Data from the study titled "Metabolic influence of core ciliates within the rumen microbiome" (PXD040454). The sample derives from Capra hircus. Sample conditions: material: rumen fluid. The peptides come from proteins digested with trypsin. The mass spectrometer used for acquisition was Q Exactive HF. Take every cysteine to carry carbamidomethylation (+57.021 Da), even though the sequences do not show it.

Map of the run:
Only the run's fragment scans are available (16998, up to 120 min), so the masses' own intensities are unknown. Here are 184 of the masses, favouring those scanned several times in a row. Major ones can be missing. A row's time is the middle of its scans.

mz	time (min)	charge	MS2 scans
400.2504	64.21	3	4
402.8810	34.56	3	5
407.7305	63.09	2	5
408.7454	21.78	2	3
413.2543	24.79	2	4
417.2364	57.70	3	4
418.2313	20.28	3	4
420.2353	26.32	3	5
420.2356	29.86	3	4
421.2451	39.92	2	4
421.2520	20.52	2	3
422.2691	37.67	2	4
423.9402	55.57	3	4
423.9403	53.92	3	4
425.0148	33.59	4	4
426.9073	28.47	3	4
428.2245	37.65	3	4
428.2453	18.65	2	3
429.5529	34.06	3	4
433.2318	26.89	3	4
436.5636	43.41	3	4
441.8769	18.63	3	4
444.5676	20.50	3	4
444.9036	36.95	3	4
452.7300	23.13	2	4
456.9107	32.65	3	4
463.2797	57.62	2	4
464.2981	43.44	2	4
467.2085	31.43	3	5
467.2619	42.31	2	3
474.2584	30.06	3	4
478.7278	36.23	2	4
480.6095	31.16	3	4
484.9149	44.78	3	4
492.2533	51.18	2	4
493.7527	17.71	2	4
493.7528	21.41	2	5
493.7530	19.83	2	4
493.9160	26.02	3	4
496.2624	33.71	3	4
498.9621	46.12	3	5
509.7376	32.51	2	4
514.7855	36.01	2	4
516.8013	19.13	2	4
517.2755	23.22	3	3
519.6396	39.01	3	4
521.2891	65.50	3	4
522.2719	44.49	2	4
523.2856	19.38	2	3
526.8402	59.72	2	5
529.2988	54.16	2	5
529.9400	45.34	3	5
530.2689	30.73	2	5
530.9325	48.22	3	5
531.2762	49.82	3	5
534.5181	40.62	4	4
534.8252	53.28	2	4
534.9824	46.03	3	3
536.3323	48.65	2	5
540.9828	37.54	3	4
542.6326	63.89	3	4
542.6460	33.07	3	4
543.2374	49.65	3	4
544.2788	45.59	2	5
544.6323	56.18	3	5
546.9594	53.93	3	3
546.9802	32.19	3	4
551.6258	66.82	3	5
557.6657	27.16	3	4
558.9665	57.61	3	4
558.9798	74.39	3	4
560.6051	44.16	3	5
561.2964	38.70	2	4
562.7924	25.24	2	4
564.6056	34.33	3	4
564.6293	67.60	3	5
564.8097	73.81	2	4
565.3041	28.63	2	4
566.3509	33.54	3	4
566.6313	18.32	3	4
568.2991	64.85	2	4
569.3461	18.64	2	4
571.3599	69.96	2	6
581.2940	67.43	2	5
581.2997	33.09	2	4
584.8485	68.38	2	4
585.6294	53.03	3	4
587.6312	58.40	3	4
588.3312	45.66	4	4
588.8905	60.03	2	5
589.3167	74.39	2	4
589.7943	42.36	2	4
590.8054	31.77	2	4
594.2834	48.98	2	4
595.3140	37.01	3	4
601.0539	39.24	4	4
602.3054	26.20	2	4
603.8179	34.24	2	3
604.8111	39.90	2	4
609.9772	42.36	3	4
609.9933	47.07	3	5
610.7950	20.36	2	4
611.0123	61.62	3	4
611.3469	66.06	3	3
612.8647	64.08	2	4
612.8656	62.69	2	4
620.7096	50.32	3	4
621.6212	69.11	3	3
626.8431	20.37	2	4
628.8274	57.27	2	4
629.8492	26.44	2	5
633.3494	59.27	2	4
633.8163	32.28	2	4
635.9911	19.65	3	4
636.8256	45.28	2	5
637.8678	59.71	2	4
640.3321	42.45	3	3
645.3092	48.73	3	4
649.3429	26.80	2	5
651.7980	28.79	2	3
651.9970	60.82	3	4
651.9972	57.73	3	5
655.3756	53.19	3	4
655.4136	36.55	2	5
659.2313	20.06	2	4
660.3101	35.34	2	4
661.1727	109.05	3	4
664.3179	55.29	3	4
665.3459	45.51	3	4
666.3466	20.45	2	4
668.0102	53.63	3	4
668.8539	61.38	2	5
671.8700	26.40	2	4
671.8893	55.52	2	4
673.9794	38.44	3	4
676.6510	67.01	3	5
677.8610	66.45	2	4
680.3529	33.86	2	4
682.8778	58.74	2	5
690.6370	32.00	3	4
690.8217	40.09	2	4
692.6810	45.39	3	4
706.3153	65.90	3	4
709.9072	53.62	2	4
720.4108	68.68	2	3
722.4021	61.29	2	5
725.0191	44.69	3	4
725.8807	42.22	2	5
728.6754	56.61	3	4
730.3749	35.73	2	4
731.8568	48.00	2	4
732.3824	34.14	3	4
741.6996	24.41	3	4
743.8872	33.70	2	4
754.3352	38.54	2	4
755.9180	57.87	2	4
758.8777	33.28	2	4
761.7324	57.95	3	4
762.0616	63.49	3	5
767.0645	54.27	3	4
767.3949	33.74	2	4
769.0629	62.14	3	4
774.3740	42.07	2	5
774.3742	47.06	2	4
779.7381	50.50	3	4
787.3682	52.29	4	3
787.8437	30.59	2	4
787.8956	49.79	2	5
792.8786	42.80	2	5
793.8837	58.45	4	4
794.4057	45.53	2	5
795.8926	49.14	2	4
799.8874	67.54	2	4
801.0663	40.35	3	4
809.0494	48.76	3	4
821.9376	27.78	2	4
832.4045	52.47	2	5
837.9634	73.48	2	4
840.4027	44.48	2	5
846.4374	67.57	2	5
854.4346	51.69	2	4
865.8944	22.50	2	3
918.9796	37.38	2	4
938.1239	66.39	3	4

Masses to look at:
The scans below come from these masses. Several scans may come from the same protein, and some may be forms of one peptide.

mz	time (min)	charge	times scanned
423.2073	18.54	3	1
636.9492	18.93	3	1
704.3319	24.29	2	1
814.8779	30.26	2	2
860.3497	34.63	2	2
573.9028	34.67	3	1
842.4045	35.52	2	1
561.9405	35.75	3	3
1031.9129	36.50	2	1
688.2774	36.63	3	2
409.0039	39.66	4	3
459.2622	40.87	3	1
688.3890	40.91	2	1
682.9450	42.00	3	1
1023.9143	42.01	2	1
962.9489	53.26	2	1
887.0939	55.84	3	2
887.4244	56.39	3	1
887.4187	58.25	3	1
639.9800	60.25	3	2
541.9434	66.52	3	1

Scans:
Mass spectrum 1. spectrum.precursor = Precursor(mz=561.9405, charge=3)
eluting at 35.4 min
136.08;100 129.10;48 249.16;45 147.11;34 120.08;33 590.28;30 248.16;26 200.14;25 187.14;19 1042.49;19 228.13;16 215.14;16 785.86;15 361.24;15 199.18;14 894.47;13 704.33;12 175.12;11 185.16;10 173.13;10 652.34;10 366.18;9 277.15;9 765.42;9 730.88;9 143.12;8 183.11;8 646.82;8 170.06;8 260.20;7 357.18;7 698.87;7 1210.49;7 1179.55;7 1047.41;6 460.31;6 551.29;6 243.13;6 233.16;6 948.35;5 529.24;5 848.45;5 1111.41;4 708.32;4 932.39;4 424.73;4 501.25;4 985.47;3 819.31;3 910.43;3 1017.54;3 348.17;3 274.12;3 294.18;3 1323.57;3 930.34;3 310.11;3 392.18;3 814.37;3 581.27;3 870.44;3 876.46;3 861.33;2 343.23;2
Identified fragments: 129.10 is y1-H2O, 136.08 is immonium Y, 147.11 is y1, 187.14 is internal-LT-CO, 215.14 is internal-LT, 248.16 is y2, 249.16 is a2, 277.15 is b2, 310.11 is internal-HGD, 343.23 is y3-H2O, 361.24 is y3, 366.18 is internal-DIH, 392.18 is b3, 460.31 is y4, 529.24 is internal-YDIH, 581.27 is y10-H2O++, 590.28 is y10++, 646.82 is y11++, 704.33 is y12++, 785.86 is y13++, 814.37 is b7, 870.44 is y7, 985.47 is y8, 1042.49 is y9, 1179.55 is y10, 1323.57 is b11
Putative IDs:
#1 LYDIHGDCSYVLTK - confident
From: Mucin 5B, oligomeric mucus/gel-forming (A0A8C2PP52)

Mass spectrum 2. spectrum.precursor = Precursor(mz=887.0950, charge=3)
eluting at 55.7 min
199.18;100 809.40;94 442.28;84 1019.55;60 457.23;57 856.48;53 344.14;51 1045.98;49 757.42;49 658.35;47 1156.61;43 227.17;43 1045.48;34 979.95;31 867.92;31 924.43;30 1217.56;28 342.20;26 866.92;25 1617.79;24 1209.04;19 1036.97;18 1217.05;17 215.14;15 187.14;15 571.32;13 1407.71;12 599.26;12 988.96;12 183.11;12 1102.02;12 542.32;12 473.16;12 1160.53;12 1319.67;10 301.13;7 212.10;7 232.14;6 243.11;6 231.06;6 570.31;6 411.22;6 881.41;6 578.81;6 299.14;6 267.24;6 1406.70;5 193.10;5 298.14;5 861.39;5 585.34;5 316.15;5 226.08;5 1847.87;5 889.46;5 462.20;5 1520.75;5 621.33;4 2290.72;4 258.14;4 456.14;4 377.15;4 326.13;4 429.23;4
Identified fragments: 199.18 is a2, 212.10 is internal-PN, 227.17 is b2, 231.06 is internal-DD, 232.14 is y2, 243.11 is internal-NQ, 298.14 is internal-VSE-H2O, 299.14 is internal-PNS, 301.13 is internal-YH, 316.15 is internal-VSE, 342.20 is b3, 344.14 is internal-LDD, 429.23 is a4, 442.28 is y4, 457.23 is b4, 462.20 is internal-PNSY, 473.16 is internal-NQDD, 542.32 is a5, 570.31 is b5, 571.32 is y5, 578.81 is y10++, 599.26 is internal-PNSYH, 658.35 is y6, 757.42 is y7, 809.40 is y14++, 856.48 is y8, 866.92 is y15++, 881.41 is prec-NH3+++, 924.43 is y16++, 979.95 is y17-NH3++, 1019.55 is y9, 1036.97 is y18-NH3++, 1045.48 is y18++, 1045.98 is y18++ M+1, 1102.02 is y19++, 1156.61 is y10, 1217.05 is y21++, 1217.56 is y21++ M+1, 1319.67 is y11, 1406.70 is y12, 1520.75 is y13, 1617.79 is y14
Putative IDs:
#1 LLDDLNQDDPNSYHYVVSEPLGR - confident
From: Deoxyribonuclease-1 (A0A8C2R7S1)

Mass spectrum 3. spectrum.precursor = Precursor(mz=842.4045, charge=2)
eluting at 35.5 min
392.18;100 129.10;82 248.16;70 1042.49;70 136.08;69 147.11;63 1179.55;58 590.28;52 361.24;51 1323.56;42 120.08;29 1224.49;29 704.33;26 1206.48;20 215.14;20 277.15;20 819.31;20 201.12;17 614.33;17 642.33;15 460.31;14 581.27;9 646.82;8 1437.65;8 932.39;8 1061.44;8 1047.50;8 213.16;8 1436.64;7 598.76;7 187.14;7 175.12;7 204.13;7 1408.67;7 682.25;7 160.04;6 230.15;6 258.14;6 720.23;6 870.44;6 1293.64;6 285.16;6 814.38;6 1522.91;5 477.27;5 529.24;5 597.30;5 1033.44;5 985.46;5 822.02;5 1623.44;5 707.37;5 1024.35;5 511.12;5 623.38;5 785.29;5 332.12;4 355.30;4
Same neutral mass as scan 1, at another charge and at about the same time. Recurring here: that scan's y4, y7, y8, y9, y10, y10++, y11++ and y12++.
Identified fragments: 129.10 is y1-H2O, 136.08 is immonium Y, 147.11 is y1, 187.14 is internal-LT-CO, 213.16 is internal-VL, 215.14 is internal-LT, 230.15 is y2-H2O, 248.16 is y2, 277.15 is b2, 361.24 is y3, 392.18 is b3, 460.31 is y4, 477.27 is internal-YVLT, 529.24 is internal-YDIH, 581.27 is y10-H2O++, 590.28 is y10++, 614.33 is a5, 623.38 is y5, 642.33 is b5, 646.82 is y11++, 704.33 is y12++, 814.38 is b7, 870.44 is y7, 985.46 is y8, 1033.44 is a9, 1042.49 is y9, 1061.44 is b9, 1179.55 is y10, 1206.48 is b10-H2O, 1224.49 is b10, 1323.56 is b11, 1436.64 is b12
Putative IDs:
#1 LYDIHGDCSYVLTK - confident
From: Mucin 5B, oligomeric mucus/gel-forming (A0A8C2PP52)

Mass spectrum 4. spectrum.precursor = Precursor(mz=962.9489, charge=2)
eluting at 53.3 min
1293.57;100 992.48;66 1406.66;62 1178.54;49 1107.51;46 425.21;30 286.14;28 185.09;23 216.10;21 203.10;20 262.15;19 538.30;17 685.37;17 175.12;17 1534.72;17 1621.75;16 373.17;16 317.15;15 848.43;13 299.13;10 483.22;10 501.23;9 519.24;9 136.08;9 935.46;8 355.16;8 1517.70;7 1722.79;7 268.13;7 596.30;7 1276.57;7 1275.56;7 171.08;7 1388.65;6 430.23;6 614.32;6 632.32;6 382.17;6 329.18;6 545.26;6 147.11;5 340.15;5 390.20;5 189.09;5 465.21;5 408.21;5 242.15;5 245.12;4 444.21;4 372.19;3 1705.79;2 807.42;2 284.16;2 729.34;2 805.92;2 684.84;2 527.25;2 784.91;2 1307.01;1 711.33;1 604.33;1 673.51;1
Identified fragments: 136.08 is immonium Y, 171.08 is internal-TS-H2O, 175.12 is y1, 185.09 is b2-H2O, 189.09 is internal-TS, 203.10 is b2, 216.10 is internal-SQ, 242.15 is internal-QL, 245.12 is y2-NH3, 262.15 is y2, 286.14 is b3-H2O, 299.13 is internal-TSQ-H2O, 317.15 is internal-TSQ, 329.18 is internal-SQL, 373.17 is b4-H2O, 425.21 is y3, 430.23 is internal-TSQL, 444.21 is internal-SQLD, 501.23 is b5-H2O, 519.24 is b5, 538.30 is y4, 545.26 is y9-H2O++, 604.33 is a6, 614.32 is b6-H2O, 632.32 is b6, 685.37 is y5, 729.34 is b7-H2O, 848.43 is y6, 935.46 is y7, 992.48 is y8, 1107.51 is y9, 1178.54 is y10, 1275.56 is y11-H2O, 1276.57 is y11-H2O M+1, 1293.57 is y11, 1388.65 is y12-H2O, 1406.66 is y12, 1517.70 is y13-NH3, 1534.72 is y13, 1621.75 is y14, 1722.79 is y15
Putative IDs:
#1 TTTSQLDADGSYFLYSR - confident
From: Ig-like domain-containing protein (A0A452F074)

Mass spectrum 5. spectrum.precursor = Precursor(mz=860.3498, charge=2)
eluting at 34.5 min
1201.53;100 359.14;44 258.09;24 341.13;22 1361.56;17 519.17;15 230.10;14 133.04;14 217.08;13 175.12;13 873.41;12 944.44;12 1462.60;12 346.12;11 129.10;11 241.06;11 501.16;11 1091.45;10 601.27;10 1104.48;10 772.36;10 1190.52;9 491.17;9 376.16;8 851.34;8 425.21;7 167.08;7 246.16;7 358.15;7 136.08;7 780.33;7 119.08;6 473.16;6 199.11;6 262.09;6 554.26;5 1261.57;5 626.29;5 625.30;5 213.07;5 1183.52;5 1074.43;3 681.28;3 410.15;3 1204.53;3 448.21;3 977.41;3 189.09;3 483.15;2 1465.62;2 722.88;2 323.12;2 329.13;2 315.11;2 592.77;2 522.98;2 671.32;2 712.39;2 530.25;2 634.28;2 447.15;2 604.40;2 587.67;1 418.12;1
Identified fragments: 133.04 is a1, 136.08 is immonium Y, 175.12 is y1, 199.11 is internal-PT, 230.10 is a2, 258.09 is b2, 262.09 is internal-TC, 329.13 is internal-PCA, 341.13 is b3-H2O, 359.14 is b3, 418.12 is internal-CPC, 425.21 is y3, 491.17 is a4, 501.16 is b4-H2O, 519.17 is b4, 554.26 is y4, 601.27 is y10++, 625.30 is y5, 681.28 is y11++, 772.36 is y6, 780.33 is y13++, 851.34 is prec-H2O++, 873.41 is y7, 944.44 is y8, 1104.48 is y9, 1183.52 is y10-H2O, 1201.53 is y10, 1361.56 is y11, 1462.60 is y12
Putative IDs:
#1 CPTCPCATFAEYSR - confident
From: Mucin 5B, oligomeric mucus/gel-forming (A0A8C2PP52)
Likely interfering peptide: SEELAVNDDLADSDAR (2+, m/z 860.39): 217.08 is b2, 246.16 is y2, 346.12 is b3, 448.21 is y4, 530.25 is b5, 634.28 is y6, 977.41 is y9, 1091.45 is y10, 1190.52 is y11, 1261.57 is y12

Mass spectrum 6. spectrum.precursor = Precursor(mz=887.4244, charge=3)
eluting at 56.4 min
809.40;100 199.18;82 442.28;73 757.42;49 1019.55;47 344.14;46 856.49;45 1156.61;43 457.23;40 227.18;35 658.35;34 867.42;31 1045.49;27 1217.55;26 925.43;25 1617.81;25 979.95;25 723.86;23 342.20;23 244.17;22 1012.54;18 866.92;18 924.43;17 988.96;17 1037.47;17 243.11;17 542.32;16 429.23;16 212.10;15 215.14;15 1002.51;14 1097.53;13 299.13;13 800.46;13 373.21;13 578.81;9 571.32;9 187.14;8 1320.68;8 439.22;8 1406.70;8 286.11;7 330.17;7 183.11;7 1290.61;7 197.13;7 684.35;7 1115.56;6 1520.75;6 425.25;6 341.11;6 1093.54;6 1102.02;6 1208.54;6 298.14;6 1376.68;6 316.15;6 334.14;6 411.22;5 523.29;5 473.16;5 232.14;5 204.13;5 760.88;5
Identified fragments: 199.18 is a2, 212.10 is internal-PN, 227.18 is b2, 232.14 is y2, 243.11 is internal-NQ, 298.14 is internal-VSE-H2O, 299.13 is internal-PNS, 316.15 is internal-VSE, 342.20 is b3, 344.14 is internal-LDD, 425.25 is y4-NH3, 429.23 is a4, 439.22 is b4-H2O, 442.28 is y4, 457.23 is b4, 473.16 is internal-NQDD, 571.32 is y5, 578.81 is y10++, 658.35 is y6, 684.35 is b6, 757.42 is y7, 760.88 is y13++, 809.40 is y14++, 856.49 is y8, 866.92 is y15++, 867.42 is y15++ M+1, 924.43 is y16++, 979.95 is y17-NH3++, 1019.55 is y9, 1045.49 is y18++, 1102.02 is y19++, 1156.61 is y10, 1208.54 is y21-NH3++, 1406.70 is y12, 1520.75 is y13, 1617.81 is y14
Putative IDs:
#1 LLDDLNQDDPNSYHYVVSEPLGR isolated at M+1 - leaning
#2 LLDDLNQ(deam)DDPNSYHYVVSEPLGR - doubtful
From: Deoxyribonuclease-1 (A0A8C2R7S1)

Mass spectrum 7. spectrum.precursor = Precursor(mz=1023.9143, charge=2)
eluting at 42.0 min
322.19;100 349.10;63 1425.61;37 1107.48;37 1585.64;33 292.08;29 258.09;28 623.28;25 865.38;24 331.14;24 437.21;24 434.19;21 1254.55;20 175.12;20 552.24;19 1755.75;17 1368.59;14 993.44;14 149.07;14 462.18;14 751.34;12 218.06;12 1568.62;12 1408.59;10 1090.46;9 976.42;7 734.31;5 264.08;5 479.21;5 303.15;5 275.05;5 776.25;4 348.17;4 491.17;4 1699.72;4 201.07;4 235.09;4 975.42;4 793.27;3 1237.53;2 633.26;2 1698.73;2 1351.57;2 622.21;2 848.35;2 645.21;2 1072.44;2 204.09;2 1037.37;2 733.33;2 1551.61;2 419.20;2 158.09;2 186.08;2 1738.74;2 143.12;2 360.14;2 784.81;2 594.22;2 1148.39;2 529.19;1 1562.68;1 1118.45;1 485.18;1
Identified fragments: 158.09 is y1-NH3, 175.12 is y1, 218.06 is internal-CG, 264.08 is a2, 292.08 is b2, 322.19 is y2, 331.14 is internal-CGL, 349.10 is b3, 419.20 is y3-H2O, 434.19 is a4, 437.21 is y3, 462.18 is b4, 491.17 is internal-CGLC, 552.24 is y4, 594.22 is a5, 622.21 is b5, 623.28 is y5, 733.33 is y6-H2O, 734.31 is y6-NH3, 751.34 is y6, 776.25 is b7-NH3, 784.81 is y13-NH3++, 793.27 is b7, 848.35 is y7-NH3, 865.38 is y7, 975.42 is y8-H2O, 976.42 is y8-NH3, 993.44 is y8, 1037.37 is b9-NH3, 1090.46 is y9-NH3, 1107.48 is y9, 1237.53 is y10-NH3, 1254.55 is y10, 1351.57 is y11-NH3, 1368.59 is y11, 1408.59 is y12-NH3, 1425.61 is y12, 1568.62 is y13-NH3, 1585.64 is y13, 1698.73 is y14, 1755.75 is y15
Putative IDs:
#1 MCGLCGNFNQNQADDFR - confident
From: Mucin 5B, oligomeric mucus/gel-forming (A0A8C2PP52)

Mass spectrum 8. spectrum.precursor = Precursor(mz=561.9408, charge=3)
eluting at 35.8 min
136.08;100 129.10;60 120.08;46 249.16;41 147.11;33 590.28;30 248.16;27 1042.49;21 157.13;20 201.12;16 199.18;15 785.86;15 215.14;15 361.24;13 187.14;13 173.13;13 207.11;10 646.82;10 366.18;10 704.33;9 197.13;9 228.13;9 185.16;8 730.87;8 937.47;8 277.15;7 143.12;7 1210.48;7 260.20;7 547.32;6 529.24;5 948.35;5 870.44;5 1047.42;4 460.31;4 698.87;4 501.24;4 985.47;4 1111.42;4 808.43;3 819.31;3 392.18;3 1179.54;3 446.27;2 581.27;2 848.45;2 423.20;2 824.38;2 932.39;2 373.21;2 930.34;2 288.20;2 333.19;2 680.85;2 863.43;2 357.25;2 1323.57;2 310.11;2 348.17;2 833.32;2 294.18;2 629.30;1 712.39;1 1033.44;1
Same precursor as scan 1 and at about the same time. The peaks in common include that scan's y7, y8, y9, y10, y10++, y11++, y12++ and y13++.
Identified fragments: 129.10 is y1-H2O, 136.08 is immonium Y, 147.11 is y1, 187.14 is internal-LT-CO, 197.13 is internal-LT-H2O, 215.14 is internal-LT, 248.16 is y2, 249.16 is a2, 277.15 is b2, 310.11 is internal-HGD, 361.24 is y3, 366.18 is internal-DIH, 392.18 is b3, 423.20 is internal-DIHG, 460.31 is y4, 529.24 is internal-YDIH, 581.27 is y10-H2O++, 590.28 is y10++, 646.82 is y11++, 704.33 is y12++, 785.86 is y13++, 870.44 is y7, 985.47 is y8, 1042.49 is y9, 1179.54 is y10, 1323.57 is b11
Putative IDs:
#1 LYDIHGDCSYVLTK - confident
From: Mucin 5B, oligomeric mucus/gel-forming (A0A8C2PP52)

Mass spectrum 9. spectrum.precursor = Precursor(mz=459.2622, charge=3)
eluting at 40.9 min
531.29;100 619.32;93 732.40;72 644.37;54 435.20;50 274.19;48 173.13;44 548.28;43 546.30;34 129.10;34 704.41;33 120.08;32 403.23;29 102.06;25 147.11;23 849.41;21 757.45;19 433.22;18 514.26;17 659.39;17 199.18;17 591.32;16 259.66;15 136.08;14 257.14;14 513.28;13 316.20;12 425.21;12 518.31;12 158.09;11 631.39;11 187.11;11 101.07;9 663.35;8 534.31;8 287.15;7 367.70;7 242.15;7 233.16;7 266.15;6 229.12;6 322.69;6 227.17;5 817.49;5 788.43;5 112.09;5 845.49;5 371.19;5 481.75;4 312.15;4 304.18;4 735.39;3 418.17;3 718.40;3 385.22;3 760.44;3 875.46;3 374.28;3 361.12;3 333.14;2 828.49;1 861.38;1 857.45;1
Identified fragments: 101.07 is immonium Q, 102.06 is immonium E, 112.09 is immonium R-NH3, 136.08 is immonium Y, 158.09 is y1-NH3, 199.18 is internal-LI-CO, 227.17 is internal-LI, 229.12 is internal-DI, 242.15 is internal-IQ, 257.14 is y4-H2O++, 266.15 is y4++, 274.19 is y2, 322.69 is y5++, 371.19 is internal-IQE, 385.22 is y3-H2O, 403.23 is y3, 418.17 is b3-NH3, 435.20 is b3, 513.28 is y4-H2O, 514.26 is y4-NH3, 531.29 is y4, 548.28 is b4, 591.32 is a5, 619.32 is b5, 644.37 is y5, 704.41 is a6, 732.40 is b6, 757.45 is y6, 817.49 is a7, 828.49 is y7, 845.49 is b7
Putative IDs:
#1 RYDIALIQEVR - confident
From: Deoxyribonuclease-1 (A0A8C2R7S1)
Likely interfering peptide: FRELLESLDAECVKK (4+, m/z 459.99): 147.11 is y1, 304.18 is b2, 374.28 is y3, 433.22 is b3, 534.31 is y4, 546.30 is b4, 659.39 is b5, 663.35 is y5, 788.43 is b6, 849.41 is y7, 875.46 is b7

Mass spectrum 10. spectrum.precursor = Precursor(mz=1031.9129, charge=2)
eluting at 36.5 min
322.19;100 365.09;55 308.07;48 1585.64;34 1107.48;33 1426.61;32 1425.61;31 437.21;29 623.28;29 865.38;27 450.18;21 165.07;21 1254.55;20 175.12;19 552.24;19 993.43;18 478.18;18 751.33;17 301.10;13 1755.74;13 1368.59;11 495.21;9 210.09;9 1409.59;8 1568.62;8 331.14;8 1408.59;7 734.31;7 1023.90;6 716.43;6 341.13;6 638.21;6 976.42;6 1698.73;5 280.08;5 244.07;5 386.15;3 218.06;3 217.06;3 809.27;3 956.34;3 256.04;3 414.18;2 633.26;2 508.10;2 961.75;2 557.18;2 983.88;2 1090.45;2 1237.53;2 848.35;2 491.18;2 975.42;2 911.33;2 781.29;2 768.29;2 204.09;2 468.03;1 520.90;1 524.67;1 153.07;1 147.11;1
Against scan 7, this peptide measures about 16.00 Da heavier. Shared peaks include that scan's y8, y9, y10, y11, y12, y13, y14 and y15. Shifted by that mass: scan 7's b2 to 308.07, b3 to 365.09, b4 to 478.18, b5 to 638.21, b7 to 809.27.
Identified fragments: 175.12 is y1, 218.06 is internal-CG, 244.07 is b2-CH4SO, 280.08 is a2, 301.10 is b3-CH4SO, 308.07 is b2, 322.19 is y2, 331.14 is internal-CGL, 365.09 is b3, 414.18 is b4-CH4SO, 437.21 is y3, 450.18 is a4, 478.18 is b4, 491.18 is internal-CGLC, 552.24 is y4, 623.28 is y5, 638.21 is b5, 734.31 is y6-NH3, 751.33 is y6, 809.27 is b7, 848.35 is y7-NH3, 865.38 is y7, 956.34 is b8, 976.42 is y8-NH3, 993.43 is y8, 1090.45 is y9-NH3, 1107.48 is y9, 1237.53 is y10-NH3, 1254.55 is y10, 1368.59 is y11, 1408.59 is y12-NH3, 1409.59 is y12-NH3 M+1, 1425.61 is y12, 1426.61 is y12 M+1, 1568.62 is y13-NH3, 1585.64 is y13, 1698.73 is y14, 1755.74 is y15
Putative IDs:
#1 M(ox)CGLCGNFNQNQADDFR - confident
From: Mucin 5B, oligomeric mucus/gel-forming (A0A8C2PP52)

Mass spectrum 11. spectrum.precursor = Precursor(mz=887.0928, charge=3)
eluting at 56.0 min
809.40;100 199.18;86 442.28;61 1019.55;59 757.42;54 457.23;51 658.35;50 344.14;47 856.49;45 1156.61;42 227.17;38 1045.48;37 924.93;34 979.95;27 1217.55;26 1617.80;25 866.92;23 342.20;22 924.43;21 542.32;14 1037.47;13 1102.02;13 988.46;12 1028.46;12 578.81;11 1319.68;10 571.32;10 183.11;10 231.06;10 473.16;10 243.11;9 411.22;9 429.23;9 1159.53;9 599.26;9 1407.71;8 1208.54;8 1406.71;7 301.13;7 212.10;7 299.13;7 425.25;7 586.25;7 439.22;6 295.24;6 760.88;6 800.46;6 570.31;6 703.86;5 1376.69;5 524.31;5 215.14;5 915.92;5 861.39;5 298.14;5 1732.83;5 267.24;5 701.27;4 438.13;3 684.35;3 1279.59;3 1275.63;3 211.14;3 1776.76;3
The same precursor as scan 2 and at about the same time. Shared peaks include that scan's y11, y12, y14, y14++, y15++, y16++, y18++ and y19++.
Identified fragments: 199.18 is a2, 211.14 is internal-PL, 212.10 is internal-PN, 227.17 is b2, 231.06 is internal-DD, 243.11 is internal-NQ, 299.13 is internal-PNS, 301.13 is internal-YH, 342.20 is b3, 344.14 is internal-LDD, 425.25 is y4-NH3, 429.23 is a4, 439.22 is b4-H2O, 442.28 is y4, 457.23 is b4, 473.16 is internal-NQDD, 542.32 is a5, 570.31 is b5, 571.32 is y5, 578.81 is y10++, 599.26 is internal-PNSYH, 658.35 is y6, 684.35 is b6, 703.86 is y12++, 757.42 is y7, 760.88 is y13++, 809.40 is y14++, 856.49 is y8, 866.92 is y15++, 915.92 is y16-NH3++, 924.43 is y16++, 924.93 is y16++ M+1, 979.95 is y17-NH3++, 988.46 is y17++, 1019.55 is y9, 1045.48 is y18++, 1102.02 is y19++, 1156.61 is y10, 1159.53 is y20++, 1208.54 is y21-NH3++, 1319.68 is y11, 1406.71 is y12, 1407.71 is y12 M+1, 1617.80 is y14, 1732.83 is y15
Putative IDs:
#1 LLDDLNQDDPNSYHYVVSEPLGR - confident
From: Deoxyribonuclease-1 (A0A8C2R7S1)

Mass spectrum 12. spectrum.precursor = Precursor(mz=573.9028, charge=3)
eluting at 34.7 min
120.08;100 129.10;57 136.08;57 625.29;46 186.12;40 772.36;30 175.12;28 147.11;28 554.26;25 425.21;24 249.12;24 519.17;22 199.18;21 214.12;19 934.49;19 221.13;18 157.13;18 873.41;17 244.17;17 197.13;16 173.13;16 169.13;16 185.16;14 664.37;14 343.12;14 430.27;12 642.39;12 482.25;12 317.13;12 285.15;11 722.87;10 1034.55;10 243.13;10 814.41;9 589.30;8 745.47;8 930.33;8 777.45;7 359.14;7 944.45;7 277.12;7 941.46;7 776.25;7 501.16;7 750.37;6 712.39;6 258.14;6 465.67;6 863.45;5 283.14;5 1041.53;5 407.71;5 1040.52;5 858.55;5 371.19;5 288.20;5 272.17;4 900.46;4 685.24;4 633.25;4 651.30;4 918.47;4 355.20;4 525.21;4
The same neutral mass as scan 5, in a different charge state and at about the same time. Shared peaks include that scan's b4, y1, y3, y4, y5, y6, y7 and y8.
Identified fragments: 120.08 is immonium F, 136.08 is immonium Y, 175.12 is y1, 359.14 is b3, 425.21 is y3, 501.16 is b4-H2O, 519.17 is b4, 554.26 is y4, 625.29 is y5, 772.36 is y6, 776.25 is b6, 873.41 is y7, 930.33 is b8-H2O, 944.45 is y8
Putative IDs:
#1 CPTCPCATFAEYSR - confident
From: Mucin 5B, oligomeric mucus/gel-forming (A0A8C2PP52)

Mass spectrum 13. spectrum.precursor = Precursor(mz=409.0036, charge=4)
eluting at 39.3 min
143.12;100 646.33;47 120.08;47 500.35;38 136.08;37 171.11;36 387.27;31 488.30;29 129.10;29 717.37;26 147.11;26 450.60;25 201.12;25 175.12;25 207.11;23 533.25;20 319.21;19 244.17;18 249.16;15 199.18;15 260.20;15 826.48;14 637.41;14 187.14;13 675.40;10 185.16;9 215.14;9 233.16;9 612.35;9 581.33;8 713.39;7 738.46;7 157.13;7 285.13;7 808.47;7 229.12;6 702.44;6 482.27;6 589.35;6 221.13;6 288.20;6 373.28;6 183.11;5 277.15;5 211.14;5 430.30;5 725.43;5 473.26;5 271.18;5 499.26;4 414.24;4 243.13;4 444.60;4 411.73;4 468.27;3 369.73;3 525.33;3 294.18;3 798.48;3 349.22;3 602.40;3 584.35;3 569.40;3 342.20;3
Identified fragments: 143.12 is a2, 171.11 is b2, 175.12 is y1, 271.18 is y2-NH3, 288.20 is y2, 319.21 is y5++, 369.73 is y6++, 387.27 is y3, 414.24 is internal-LGSR, 450.60 is y12+++, 488.30 is y13+++, 500.35 is y4, 525.33 is y9++, 584.35 is b6, 637.41 is y5, 675.40 is y12++, 738.46 is y6
Putative IDs:
#1 GLLGSRPTITHIVLR - confident
From: Mucin 5B, oligomeric mucus/gel-forming (A0A8C2PP52)

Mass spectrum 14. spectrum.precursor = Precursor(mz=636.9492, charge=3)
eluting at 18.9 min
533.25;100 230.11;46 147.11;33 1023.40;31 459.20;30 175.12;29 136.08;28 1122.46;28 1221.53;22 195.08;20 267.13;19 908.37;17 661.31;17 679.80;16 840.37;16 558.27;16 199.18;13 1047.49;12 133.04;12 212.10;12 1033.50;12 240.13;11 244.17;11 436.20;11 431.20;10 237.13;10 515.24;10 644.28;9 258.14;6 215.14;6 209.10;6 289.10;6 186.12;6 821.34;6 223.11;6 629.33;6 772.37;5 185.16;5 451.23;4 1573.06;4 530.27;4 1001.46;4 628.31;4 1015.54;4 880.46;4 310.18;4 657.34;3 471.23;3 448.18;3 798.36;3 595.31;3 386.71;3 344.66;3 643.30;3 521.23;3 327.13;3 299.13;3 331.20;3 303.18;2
Identified fragments: 133.04 is immonium C(cam), 136.08 is immonium Y, 175.12 is y1, 209.10 is internal-AH, 212.10 is b2-H2O, 230.11 is b2, 237.13 is internal-HV, 267.13 is y4++, 289.10 is internal-CQ, 299.13 is b3-H2O, 344.66 is b6++, 436.20 is y3, 451.23 is internal-HVVD, 459.20 is internal-SYAH, 515.24 is y4-H2O, 533.25 is y4, 643.30 is y5-H2O, 644.28 is y5-NH3, 661.31 is y5, 679.80 is y11++, 821.34 is y6, 840.37 is y14++, 908.37 is y7, 1001.46 is b9, 1023.40 is y8, 1122.46 is y9, 1221.53 is y10
Putative IDs:
#1 TQSYAHVVDSCQPTCR - confident
From: Mucin 5B, oligomeric mucus/gel-forming (A0A8C2PP52)

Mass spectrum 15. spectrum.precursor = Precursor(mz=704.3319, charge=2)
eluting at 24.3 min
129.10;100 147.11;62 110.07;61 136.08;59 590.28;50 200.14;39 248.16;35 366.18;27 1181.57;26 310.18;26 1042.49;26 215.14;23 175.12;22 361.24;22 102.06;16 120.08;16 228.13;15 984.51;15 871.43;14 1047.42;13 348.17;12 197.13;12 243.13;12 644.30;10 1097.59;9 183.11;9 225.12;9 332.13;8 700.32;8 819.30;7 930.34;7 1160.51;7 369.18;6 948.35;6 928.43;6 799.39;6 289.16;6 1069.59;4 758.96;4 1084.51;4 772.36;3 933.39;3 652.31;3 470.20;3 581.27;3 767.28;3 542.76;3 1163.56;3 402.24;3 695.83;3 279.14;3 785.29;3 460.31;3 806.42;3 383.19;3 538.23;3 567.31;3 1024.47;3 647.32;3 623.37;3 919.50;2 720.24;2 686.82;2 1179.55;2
Compared with scan 3, the neutral mass is about 276.15 Da lighter. Recurring here: that scan's y1, y2, y3, y4, y5, y9, y10 and y10++. Shifted by that mass: scan 3's b5 to 366.18 (b3 here), b7 to 538.23 (b5 here), b9 to 785.29 (b7 here), b10 to 948.35 (b8 here), b11 to 1047.42 (b9 here).
Identified fragments: 110.07 is immonium H, 129.10 is y1-H2O, 136.08 is immonium Y, 147.11 is y1, 197.13 is internal-LT-H2O, 215.14 is internal-LT, 248.16 is y2, 348.17 is b3-H2O, 361.24 is y3, 366.18 is b3, 460.31 is y4, 538.23 is b5, 581.27 is y10-H2O++, 590.28 is y10++, 623.37 is y5, 767.28 is b7-H2O, 785.29 is b7, 930.34 is b8-H2O, 948.35 is b8, 1024.47 is y9-H2O, 1042.49 is y9, 1047.42 is b9, 1160.51 is b10, 1179.55 is y10
Putative IDs:
#1 DIHGDCSYVLTK - confident
From: Mucin 5B, oligomeric mucus/gel-forming (A0A8C2PP52)

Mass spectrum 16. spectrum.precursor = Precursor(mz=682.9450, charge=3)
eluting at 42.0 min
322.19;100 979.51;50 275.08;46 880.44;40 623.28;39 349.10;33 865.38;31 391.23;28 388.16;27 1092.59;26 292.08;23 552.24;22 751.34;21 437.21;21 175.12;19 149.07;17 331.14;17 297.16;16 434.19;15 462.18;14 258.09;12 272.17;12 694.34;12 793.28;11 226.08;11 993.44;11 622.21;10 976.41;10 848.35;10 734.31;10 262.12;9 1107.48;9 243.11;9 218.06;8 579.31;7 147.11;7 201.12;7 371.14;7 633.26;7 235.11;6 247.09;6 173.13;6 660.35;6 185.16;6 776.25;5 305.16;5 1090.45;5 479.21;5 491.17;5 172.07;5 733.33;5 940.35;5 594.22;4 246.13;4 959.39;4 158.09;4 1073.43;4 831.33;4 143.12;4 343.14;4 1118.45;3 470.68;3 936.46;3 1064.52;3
Same neutral mass as scan 7, at another charge and at about the same time. Shared peaks include scan 7's y2, y3, y4, y5, y6, y7, y8 and y9.
Identified fragments: 158.09 is y1-NH3, 172.07 is internal-GN, 175.12 is y1, 218.06 is internal-CG, 243.11 is internal-NQ, 262.12 is internal-NF, 292.08 is b2, 305.16 is y2-NH3, 322.19 is y2, 331.14 is internal-CGL, 349.10 is b3, 388.16 is internal-GLCG, 434.19 is a4, 437.21 is y3, 462.18 is b4, 491.17 is internal-CGLC, 552.24 is y4, 594.22 is a5, 622.21 is b5, 623.28 is y5, 733.33 is y6-H2O, 734.31 is y6-NH3, 751.34 is y6, 776.25 is b7-NH3, 793.28 is b7, 848.35 is y7-NH3, 865.38 is y7, 940.35 is b8, 976.41 is y8-NH3, 993.44 is y8, 1090.45 is y9-NH3, 1107.48 is y9
Putative IDs:
#1 MCGLCGNFNQNQADDFR - confident
From: Mucin 5B, oligomeric mucus/gel-forming (A0A8C2PP52)

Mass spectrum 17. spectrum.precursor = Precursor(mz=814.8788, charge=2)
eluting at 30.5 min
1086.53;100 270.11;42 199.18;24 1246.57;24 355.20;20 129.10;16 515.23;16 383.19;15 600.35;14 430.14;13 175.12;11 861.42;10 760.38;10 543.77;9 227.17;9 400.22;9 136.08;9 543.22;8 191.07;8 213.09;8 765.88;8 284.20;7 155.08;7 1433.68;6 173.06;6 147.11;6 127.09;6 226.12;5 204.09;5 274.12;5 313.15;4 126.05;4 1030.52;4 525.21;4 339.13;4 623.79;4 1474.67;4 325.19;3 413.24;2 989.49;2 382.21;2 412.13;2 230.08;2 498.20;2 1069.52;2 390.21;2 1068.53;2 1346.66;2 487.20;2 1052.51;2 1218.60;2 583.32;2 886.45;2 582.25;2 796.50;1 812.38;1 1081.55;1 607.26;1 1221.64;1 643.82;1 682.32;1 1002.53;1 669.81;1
Identified fragments: 127.09 is a2, 155.08 is b2, 175.12 is y1, 213.09 is internal-PD, 226.12 is internal-PQ, 270.11 is b3, 274.12 is internal-LC, 325.19 is internal-PLN, 355.20 is a4, 383.19 is b4, 390.21 is y3, 487.20 is internal-CPQT, 515.23 is a5, 525.21 is b5-H2O, 543.22 is b5, 543.77 is y9++, 583.32 is y5-NH3, 600.35 is y5, 623.79 is y10++, 760.38 is y6, 861.42 is y7, 989.49 is y8, 1068.53 is y9-H2O, 1069.52 is y9-NH3, 1086.53 is y9, 1246.57 is y10, 1474.67 is y12
Putative IDs:
#1 GPDLCPQTCPLNTR - confident
From: Mucin 5B, oligomeric mucus/gel-forming (A0A8C2PP52)

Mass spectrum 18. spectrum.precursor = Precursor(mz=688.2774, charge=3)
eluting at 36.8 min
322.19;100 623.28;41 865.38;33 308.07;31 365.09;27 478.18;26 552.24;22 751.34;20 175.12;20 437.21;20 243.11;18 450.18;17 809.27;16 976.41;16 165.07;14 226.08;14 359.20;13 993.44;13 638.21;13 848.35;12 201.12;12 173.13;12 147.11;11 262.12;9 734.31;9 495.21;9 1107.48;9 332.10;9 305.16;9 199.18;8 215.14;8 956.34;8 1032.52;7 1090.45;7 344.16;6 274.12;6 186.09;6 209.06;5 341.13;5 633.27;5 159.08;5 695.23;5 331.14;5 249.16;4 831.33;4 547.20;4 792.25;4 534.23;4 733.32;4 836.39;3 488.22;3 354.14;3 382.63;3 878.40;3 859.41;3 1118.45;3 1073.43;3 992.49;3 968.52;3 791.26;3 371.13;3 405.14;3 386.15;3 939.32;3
The same neutral mass as scan 10, in a different charge state and at about the same time. The peaks in common include scan 10's y2, y3, y4, y5, y6, y7, y8 and y9.
Identified fragments: 175.12 is y1, 243.11 is internal-NQ, 262.12 is internal-NF, 305.16 is y2-NH3, 308.07 is b2, 322.19 is y2, 331.14 is internal-CGL, 332.10 is internal-CGN, 365.09 is b3, 437.21 is y3, 450.18 is a4, 478.18 is b4, 488.22 is y8-H2O++, 534.23 is y4-H2O, 552.24 is y4, 623.28 is y5, 638.21 is b5, 695.23 is b6, 733.32 is y6-H2O, 734.31 is y6-NH3, 751.34 is y6, 791.26 is b7-H2O, 792.25 is b7-NH3, 809.27 is b7, 848.35 is y7-NH3, 865.38 is y7, 939.32 is b8-NH3, 956.34 is b8, 976.41 is y8-NH3, 993.44 is y8, 1090.45 is y9-NH3, 1107.48 is y9
Putative IDs:
#1 M(ox)CGLCGNFNQNQADDFR - confident
From: Mucin 5B, oligomeric mucus/gel-forming (A0A8C2PP52)

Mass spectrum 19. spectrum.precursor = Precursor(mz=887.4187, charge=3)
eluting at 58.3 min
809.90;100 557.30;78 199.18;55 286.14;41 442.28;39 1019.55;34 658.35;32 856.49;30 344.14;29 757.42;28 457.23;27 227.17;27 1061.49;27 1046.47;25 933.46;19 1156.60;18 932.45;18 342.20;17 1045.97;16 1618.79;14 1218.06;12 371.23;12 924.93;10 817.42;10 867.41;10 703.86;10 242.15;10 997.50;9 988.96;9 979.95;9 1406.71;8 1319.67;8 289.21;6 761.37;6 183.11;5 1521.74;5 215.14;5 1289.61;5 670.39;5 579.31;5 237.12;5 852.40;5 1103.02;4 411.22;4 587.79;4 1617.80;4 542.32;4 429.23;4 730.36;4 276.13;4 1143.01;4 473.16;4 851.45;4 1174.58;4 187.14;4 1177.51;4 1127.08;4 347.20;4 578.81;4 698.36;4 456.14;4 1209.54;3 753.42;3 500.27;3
Against scan 2, this peptide measures about 0.97 Da heavier. The peaks in common include that scan's y6, y7, y8, y9, y10, y10++, y11 and y12. Shifted by that mass, divided by the ion's charge: scan 2's y13 to 1521.74, y14 to 1618.79, y14++ to 809.90, y15++ to 867.41, y16++ to 924.93.
Identified fragments: 199.18 is a2, 227.17 is b2, 342.20 is b3, 344.14 is internal-LDD, 429.23 is a4, 442.28 is y4, 457.23 is b4, 473.16 is internal-NQDD, 578.81 is y10++, 579.31 is y10++ M+1, 658.35 is y6, 703.86 is y12++, 757.42 is y7, 761.37 is y13++, 809.90 is y14++, 856.49 is y8, 867.41 is y15++, 924.93 is y16++, 979.95 is y17-H2O++, 988.96 is y17++, 1019.55 is y9, 1045.97 is y18++, 1046.47 is y18++ M+1, 1156.60 is y10, 1319.67 is y11, 1406.71 is y12, 1521.74 is y13, 1618.79 is y14
Putative IDs:
#1 LLDDLNQDDPN(deam)SYHYVVSEPLGR - confident
From: Deoxyribonuclease-1 (A0A8C2R7S1)

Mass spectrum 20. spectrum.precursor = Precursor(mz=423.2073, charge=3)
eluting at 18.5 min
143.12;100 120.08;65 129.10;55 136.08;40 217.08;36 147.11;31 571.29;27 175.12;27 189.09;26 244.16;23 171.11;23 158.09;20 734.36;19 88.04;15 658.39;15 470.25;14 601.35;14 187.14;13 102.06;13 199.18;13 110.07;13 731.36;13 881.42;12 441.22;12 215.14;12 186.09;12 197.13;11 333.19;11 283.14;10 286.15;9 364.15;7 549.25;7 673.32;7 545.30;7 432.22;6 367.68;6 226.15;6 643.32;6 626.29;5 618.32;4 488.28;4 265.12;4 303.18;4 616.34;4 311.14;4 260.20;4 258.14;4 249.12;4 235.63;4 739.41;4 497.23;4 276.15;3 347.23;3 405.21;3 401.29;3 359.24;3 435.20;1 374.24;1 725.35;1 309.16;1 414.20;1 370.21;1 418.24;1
Identified fragments: 102.06 is immonium E, 110.07 is immonium H, 120.08 is immonium F, 136.08 is immonium Y, 143.12 is a2, 158.09 is y1-NH3, 171.11 is b2, 175.12 is y1, 189.09 is internal-SE-CO, 217.08 is internal-SE, 235.63 is y4++, 258.14 is b3, 265.12 is internal-YT, 283.14 is internal-FY-CO, 286.15 is y5++, 311.14 is internal-FY, 333.19 is y3, 364.15 is internal-SEF, 367.68 is y6++, 441.22 is y7++, 470.25 is y4, 549.25 is y9++, 571.29 is y5, 734.36 is y6, 881.42 is y7
Putative IDs:
#1 AVSEFYTHSAR - confident
From: Mucin 5B, oligomeric mucus/gel-forming (A0A8C2PP52)

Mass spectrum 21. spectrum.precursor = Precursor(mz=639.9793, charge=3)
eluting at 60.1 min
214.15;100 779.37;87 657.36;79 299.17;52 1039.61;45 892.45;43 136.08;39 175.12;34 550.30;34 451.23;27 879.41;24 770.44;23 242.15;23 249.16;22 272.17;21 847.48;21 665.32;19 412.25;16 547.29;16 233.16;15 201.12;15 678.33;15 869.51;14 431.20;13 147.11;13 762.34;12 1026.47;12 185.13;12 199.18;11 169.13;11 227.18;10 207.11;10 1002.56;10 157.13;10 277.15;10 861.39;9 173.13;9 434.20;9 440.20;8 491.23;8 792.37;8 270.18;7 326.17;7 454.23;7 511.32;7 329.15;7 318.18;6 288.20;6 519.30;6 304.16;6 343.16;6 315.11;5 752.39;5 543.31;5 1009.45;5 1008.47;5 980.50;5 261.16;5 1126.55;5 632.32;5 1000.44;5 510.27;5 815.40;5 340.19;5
Identified fragments: 175.12 is y1, 304.16 is y2, 329.15 is internal-VND, 343.16 is internal-NDL, 431.20 is b8-H2O++, 434.20 is b4, 440.20 is b8++, 451.23 is y3, 519.30 is a5, 547.29 is b5, 678.33 is b6, 792.37 is b7, 815.40 is b8-CH4SO, 861.39 is b8-H2O, 879.41 is b8, 892.45 is y7, 1008.47 is b9-H2O, 1009.45 is b9-NH3, 1026.47 is b9, 1126.55 is y9
Putative IDs:
#1 KAM(ox)SIMNSFVNDLFER - fairly confident
From: Histone H2B (H2BK1, A0A452EEQ3)

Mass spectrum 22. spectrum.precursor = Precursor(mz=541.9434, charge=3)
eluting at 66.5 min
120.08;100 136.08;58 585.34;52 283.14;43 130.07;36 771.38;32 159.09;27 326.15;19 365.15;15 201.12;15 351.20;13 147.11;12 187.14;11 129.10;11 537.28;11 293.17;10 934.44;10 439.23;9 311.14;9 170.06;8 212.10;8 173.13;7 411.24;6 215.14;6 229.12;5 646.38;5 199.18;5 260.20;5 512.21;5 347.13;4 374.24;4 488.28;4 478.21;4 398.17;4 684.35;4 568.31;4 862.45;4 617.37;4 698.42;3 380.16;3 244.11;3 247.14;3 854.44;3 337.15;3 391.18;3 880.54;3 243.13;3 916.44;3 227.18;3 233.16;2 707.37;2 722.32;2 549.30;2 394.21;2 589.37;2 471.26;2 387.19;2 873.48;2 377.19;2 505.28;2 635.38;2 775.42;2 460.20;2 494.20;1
Identified fragments: none made
Putative IDs: unidentified

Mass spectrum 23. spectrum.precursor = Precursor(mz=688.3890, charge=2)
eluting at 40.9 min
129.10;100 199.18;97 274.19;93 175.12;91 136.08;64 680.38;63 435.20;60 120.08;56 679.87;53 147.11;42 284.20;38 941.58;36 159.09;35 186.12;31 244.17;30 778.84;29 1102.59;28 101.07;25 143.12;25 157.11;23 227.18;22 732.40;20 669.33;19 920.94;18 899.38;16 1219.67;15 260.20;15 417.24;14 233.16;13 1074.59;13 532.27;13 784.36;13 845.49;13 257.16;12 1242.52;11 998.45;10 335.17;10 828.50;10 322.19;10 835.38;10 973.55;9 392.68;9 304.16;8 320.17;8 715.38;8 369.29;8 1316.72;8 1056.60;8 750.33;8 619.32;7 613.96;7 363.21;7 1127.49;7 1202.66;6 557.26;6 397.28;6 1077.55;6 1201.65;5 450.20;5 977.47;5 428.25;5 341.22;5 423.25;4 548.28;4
Same neutral mass as scan 9, in a different charge state and at about the same time. The peaks in common include that scan's b3, b4, b5, b6, b7, y2 and y7.
Identified fragments: 101.07 is immonium Q, 136.08 is immonium Y, 157.11 is y1-H2O, 175.12 is y1, 257.16 is y2-NH3, 274.19 is y2, 320.17 is b2, 423.25 is b7++, 435.20 is b3, 548.28 is b4, 619.32 is b5, 679.87 is prec-NH3++, 680.38 is prec-NH3++ M+1, 715.38 is b6-NH3, 732.40 is b6, 828.50 is y7, 845.49 is b7, 941.58 is y8, 973.55 is b8, 1056.60 is y9, 1074.59 is a9, 1102.59 is b9, 1201.65 is b10, 1202.66 is b10 M+1, 1219.67 is y10
Putative IDs:
#1 RYDIALIQEVR - confident
From: Deoxyribonuclease-1 (A0A8C2R7S1)
Likely interfering peptide: LIGLLGKEDEVDDHDLER (3+, m/z 689.35): 227.18 is b2, 284.20 is b3, 304.16 is y2, 397.28 is b4, 417.24 is y3, 532.27 is y4, 669.33 is y5, 784.36 is y6, 899.38 is y7, 998.45 is y8, 1127.49 is y9, 1242.52 is y10

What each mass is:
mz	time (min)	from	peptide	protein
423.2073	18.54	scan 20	AVSEFYTHSAR	Mucin 5B, oligomeric mucus/gel-forming (A0A8C2PP52)
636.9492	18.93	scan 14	TQSYAHVVDSCQPTCR	Mucin 5B, oligomeric mucus/gel-forming (A0A8C2PP52)
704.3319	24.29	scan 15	DIHGDCSYVLTK	Mucin 5B, oligomeric mucus/gel-forming (A0A8C2PP52)
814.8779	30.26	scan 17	GPDLCPQTCPLNTR	Mucin 5B, oligomeric mucus/gel-forming (A0A8C2PP52)
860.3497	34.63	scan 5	CPTCPCATFAEYSR	Mucin 5B, oligomeric mucus/gel-forming (A0A8C2PP52)
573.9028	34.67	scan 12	CPTCPCATFAEYSR	Mucin 5B, oligomeric mucus/gel-forming (A0A8C2PP52)
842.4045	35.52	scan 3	LYDIHGDCSYVLTK	Mucin 5B, oligomeric mucus/gel-forming (A0A8C2PP52)
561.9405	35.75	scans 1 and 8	LYDIHGDCSYVLTK	Mucin 5B, oligomeric mucus/gel-forming (A0A8C2PP52)
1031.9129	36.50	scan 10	M(ox)CGLCGNFNQNQADDFR	Mucin 5B, oligomeric mucus/gel-forming (A0A8C2PP52)
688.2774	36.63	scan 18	M(ox)CGLCGNFNQNQADDFR	Mucin 5B, oligomeric mucus/gel-forming (A0A8C2PP52)
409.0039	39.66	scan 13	GLLGSRPTITHIVLR	Mucin 5B, oligomeric mucus/gel-forming (A0A8C2PP52)
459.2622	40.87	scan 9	RYDIALIQEVR	Deoxyribonuclease-1 (A0A8C2R7S1)
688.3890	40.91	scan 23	RYDIALIQEVR	Deoxyribonuclease-1 (A0A8C2R7S1)
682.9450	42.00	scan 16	MCGLCGNFNQNQADDFR	Mucin 5B, oligomeric mucus/gel-forming (A0A8C2PP52)
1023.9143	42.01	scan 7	MCGLCGNFNQNQADDFR	Mucin 5B, oligomeric mucus/gel-forming (A0A8C2PP52)
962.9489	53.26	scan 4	TTTSQLDADGSYFLYSR	Ig-like domain-containing protein (A0A452F074)
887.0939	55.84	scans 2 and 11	LLDDLNQDDPNSYHYVVSEPLGR	Deoxyribonuclease-1 (A0A8C2R7S1)
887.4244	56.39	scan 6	LLDDLNQDDPNSYHYVVSEPLGR isolated at M+1 (uncertain)	Deoxyribonuclease-1 (A0A8C2R7S1)
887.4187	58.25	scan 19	LLDDLNQDDPN(deam)SYHYVVSEPLGR	Deoxyribonuclease-1 (A0A8C2R7S1)
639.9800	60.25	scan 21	KAM(ox)SIMNSFVNDLFER	H2BK1
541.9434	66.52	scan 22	unlabelled	-

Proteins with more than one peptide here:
- Scans 1, 3, 5, 7, 8, 10, 12, 13, 14, 15, 16, 17, 18 and 20: 8 peptides of Mucin 5B, oligomeric mucus/gel-forming (A0A8C2PP52). These scans cover residues 57-71, 151-161, 231-244, 258-271, 359-372, 477-493 and 617-632 of its 3085 residues.
- Scans 2, 6, 9, 11, 19 and 23: 2 peptides of Deoxyribonuclease-1 (A0A8C2R7S1). These scans cover residues 53-63 and 73-95 of its 369 residues.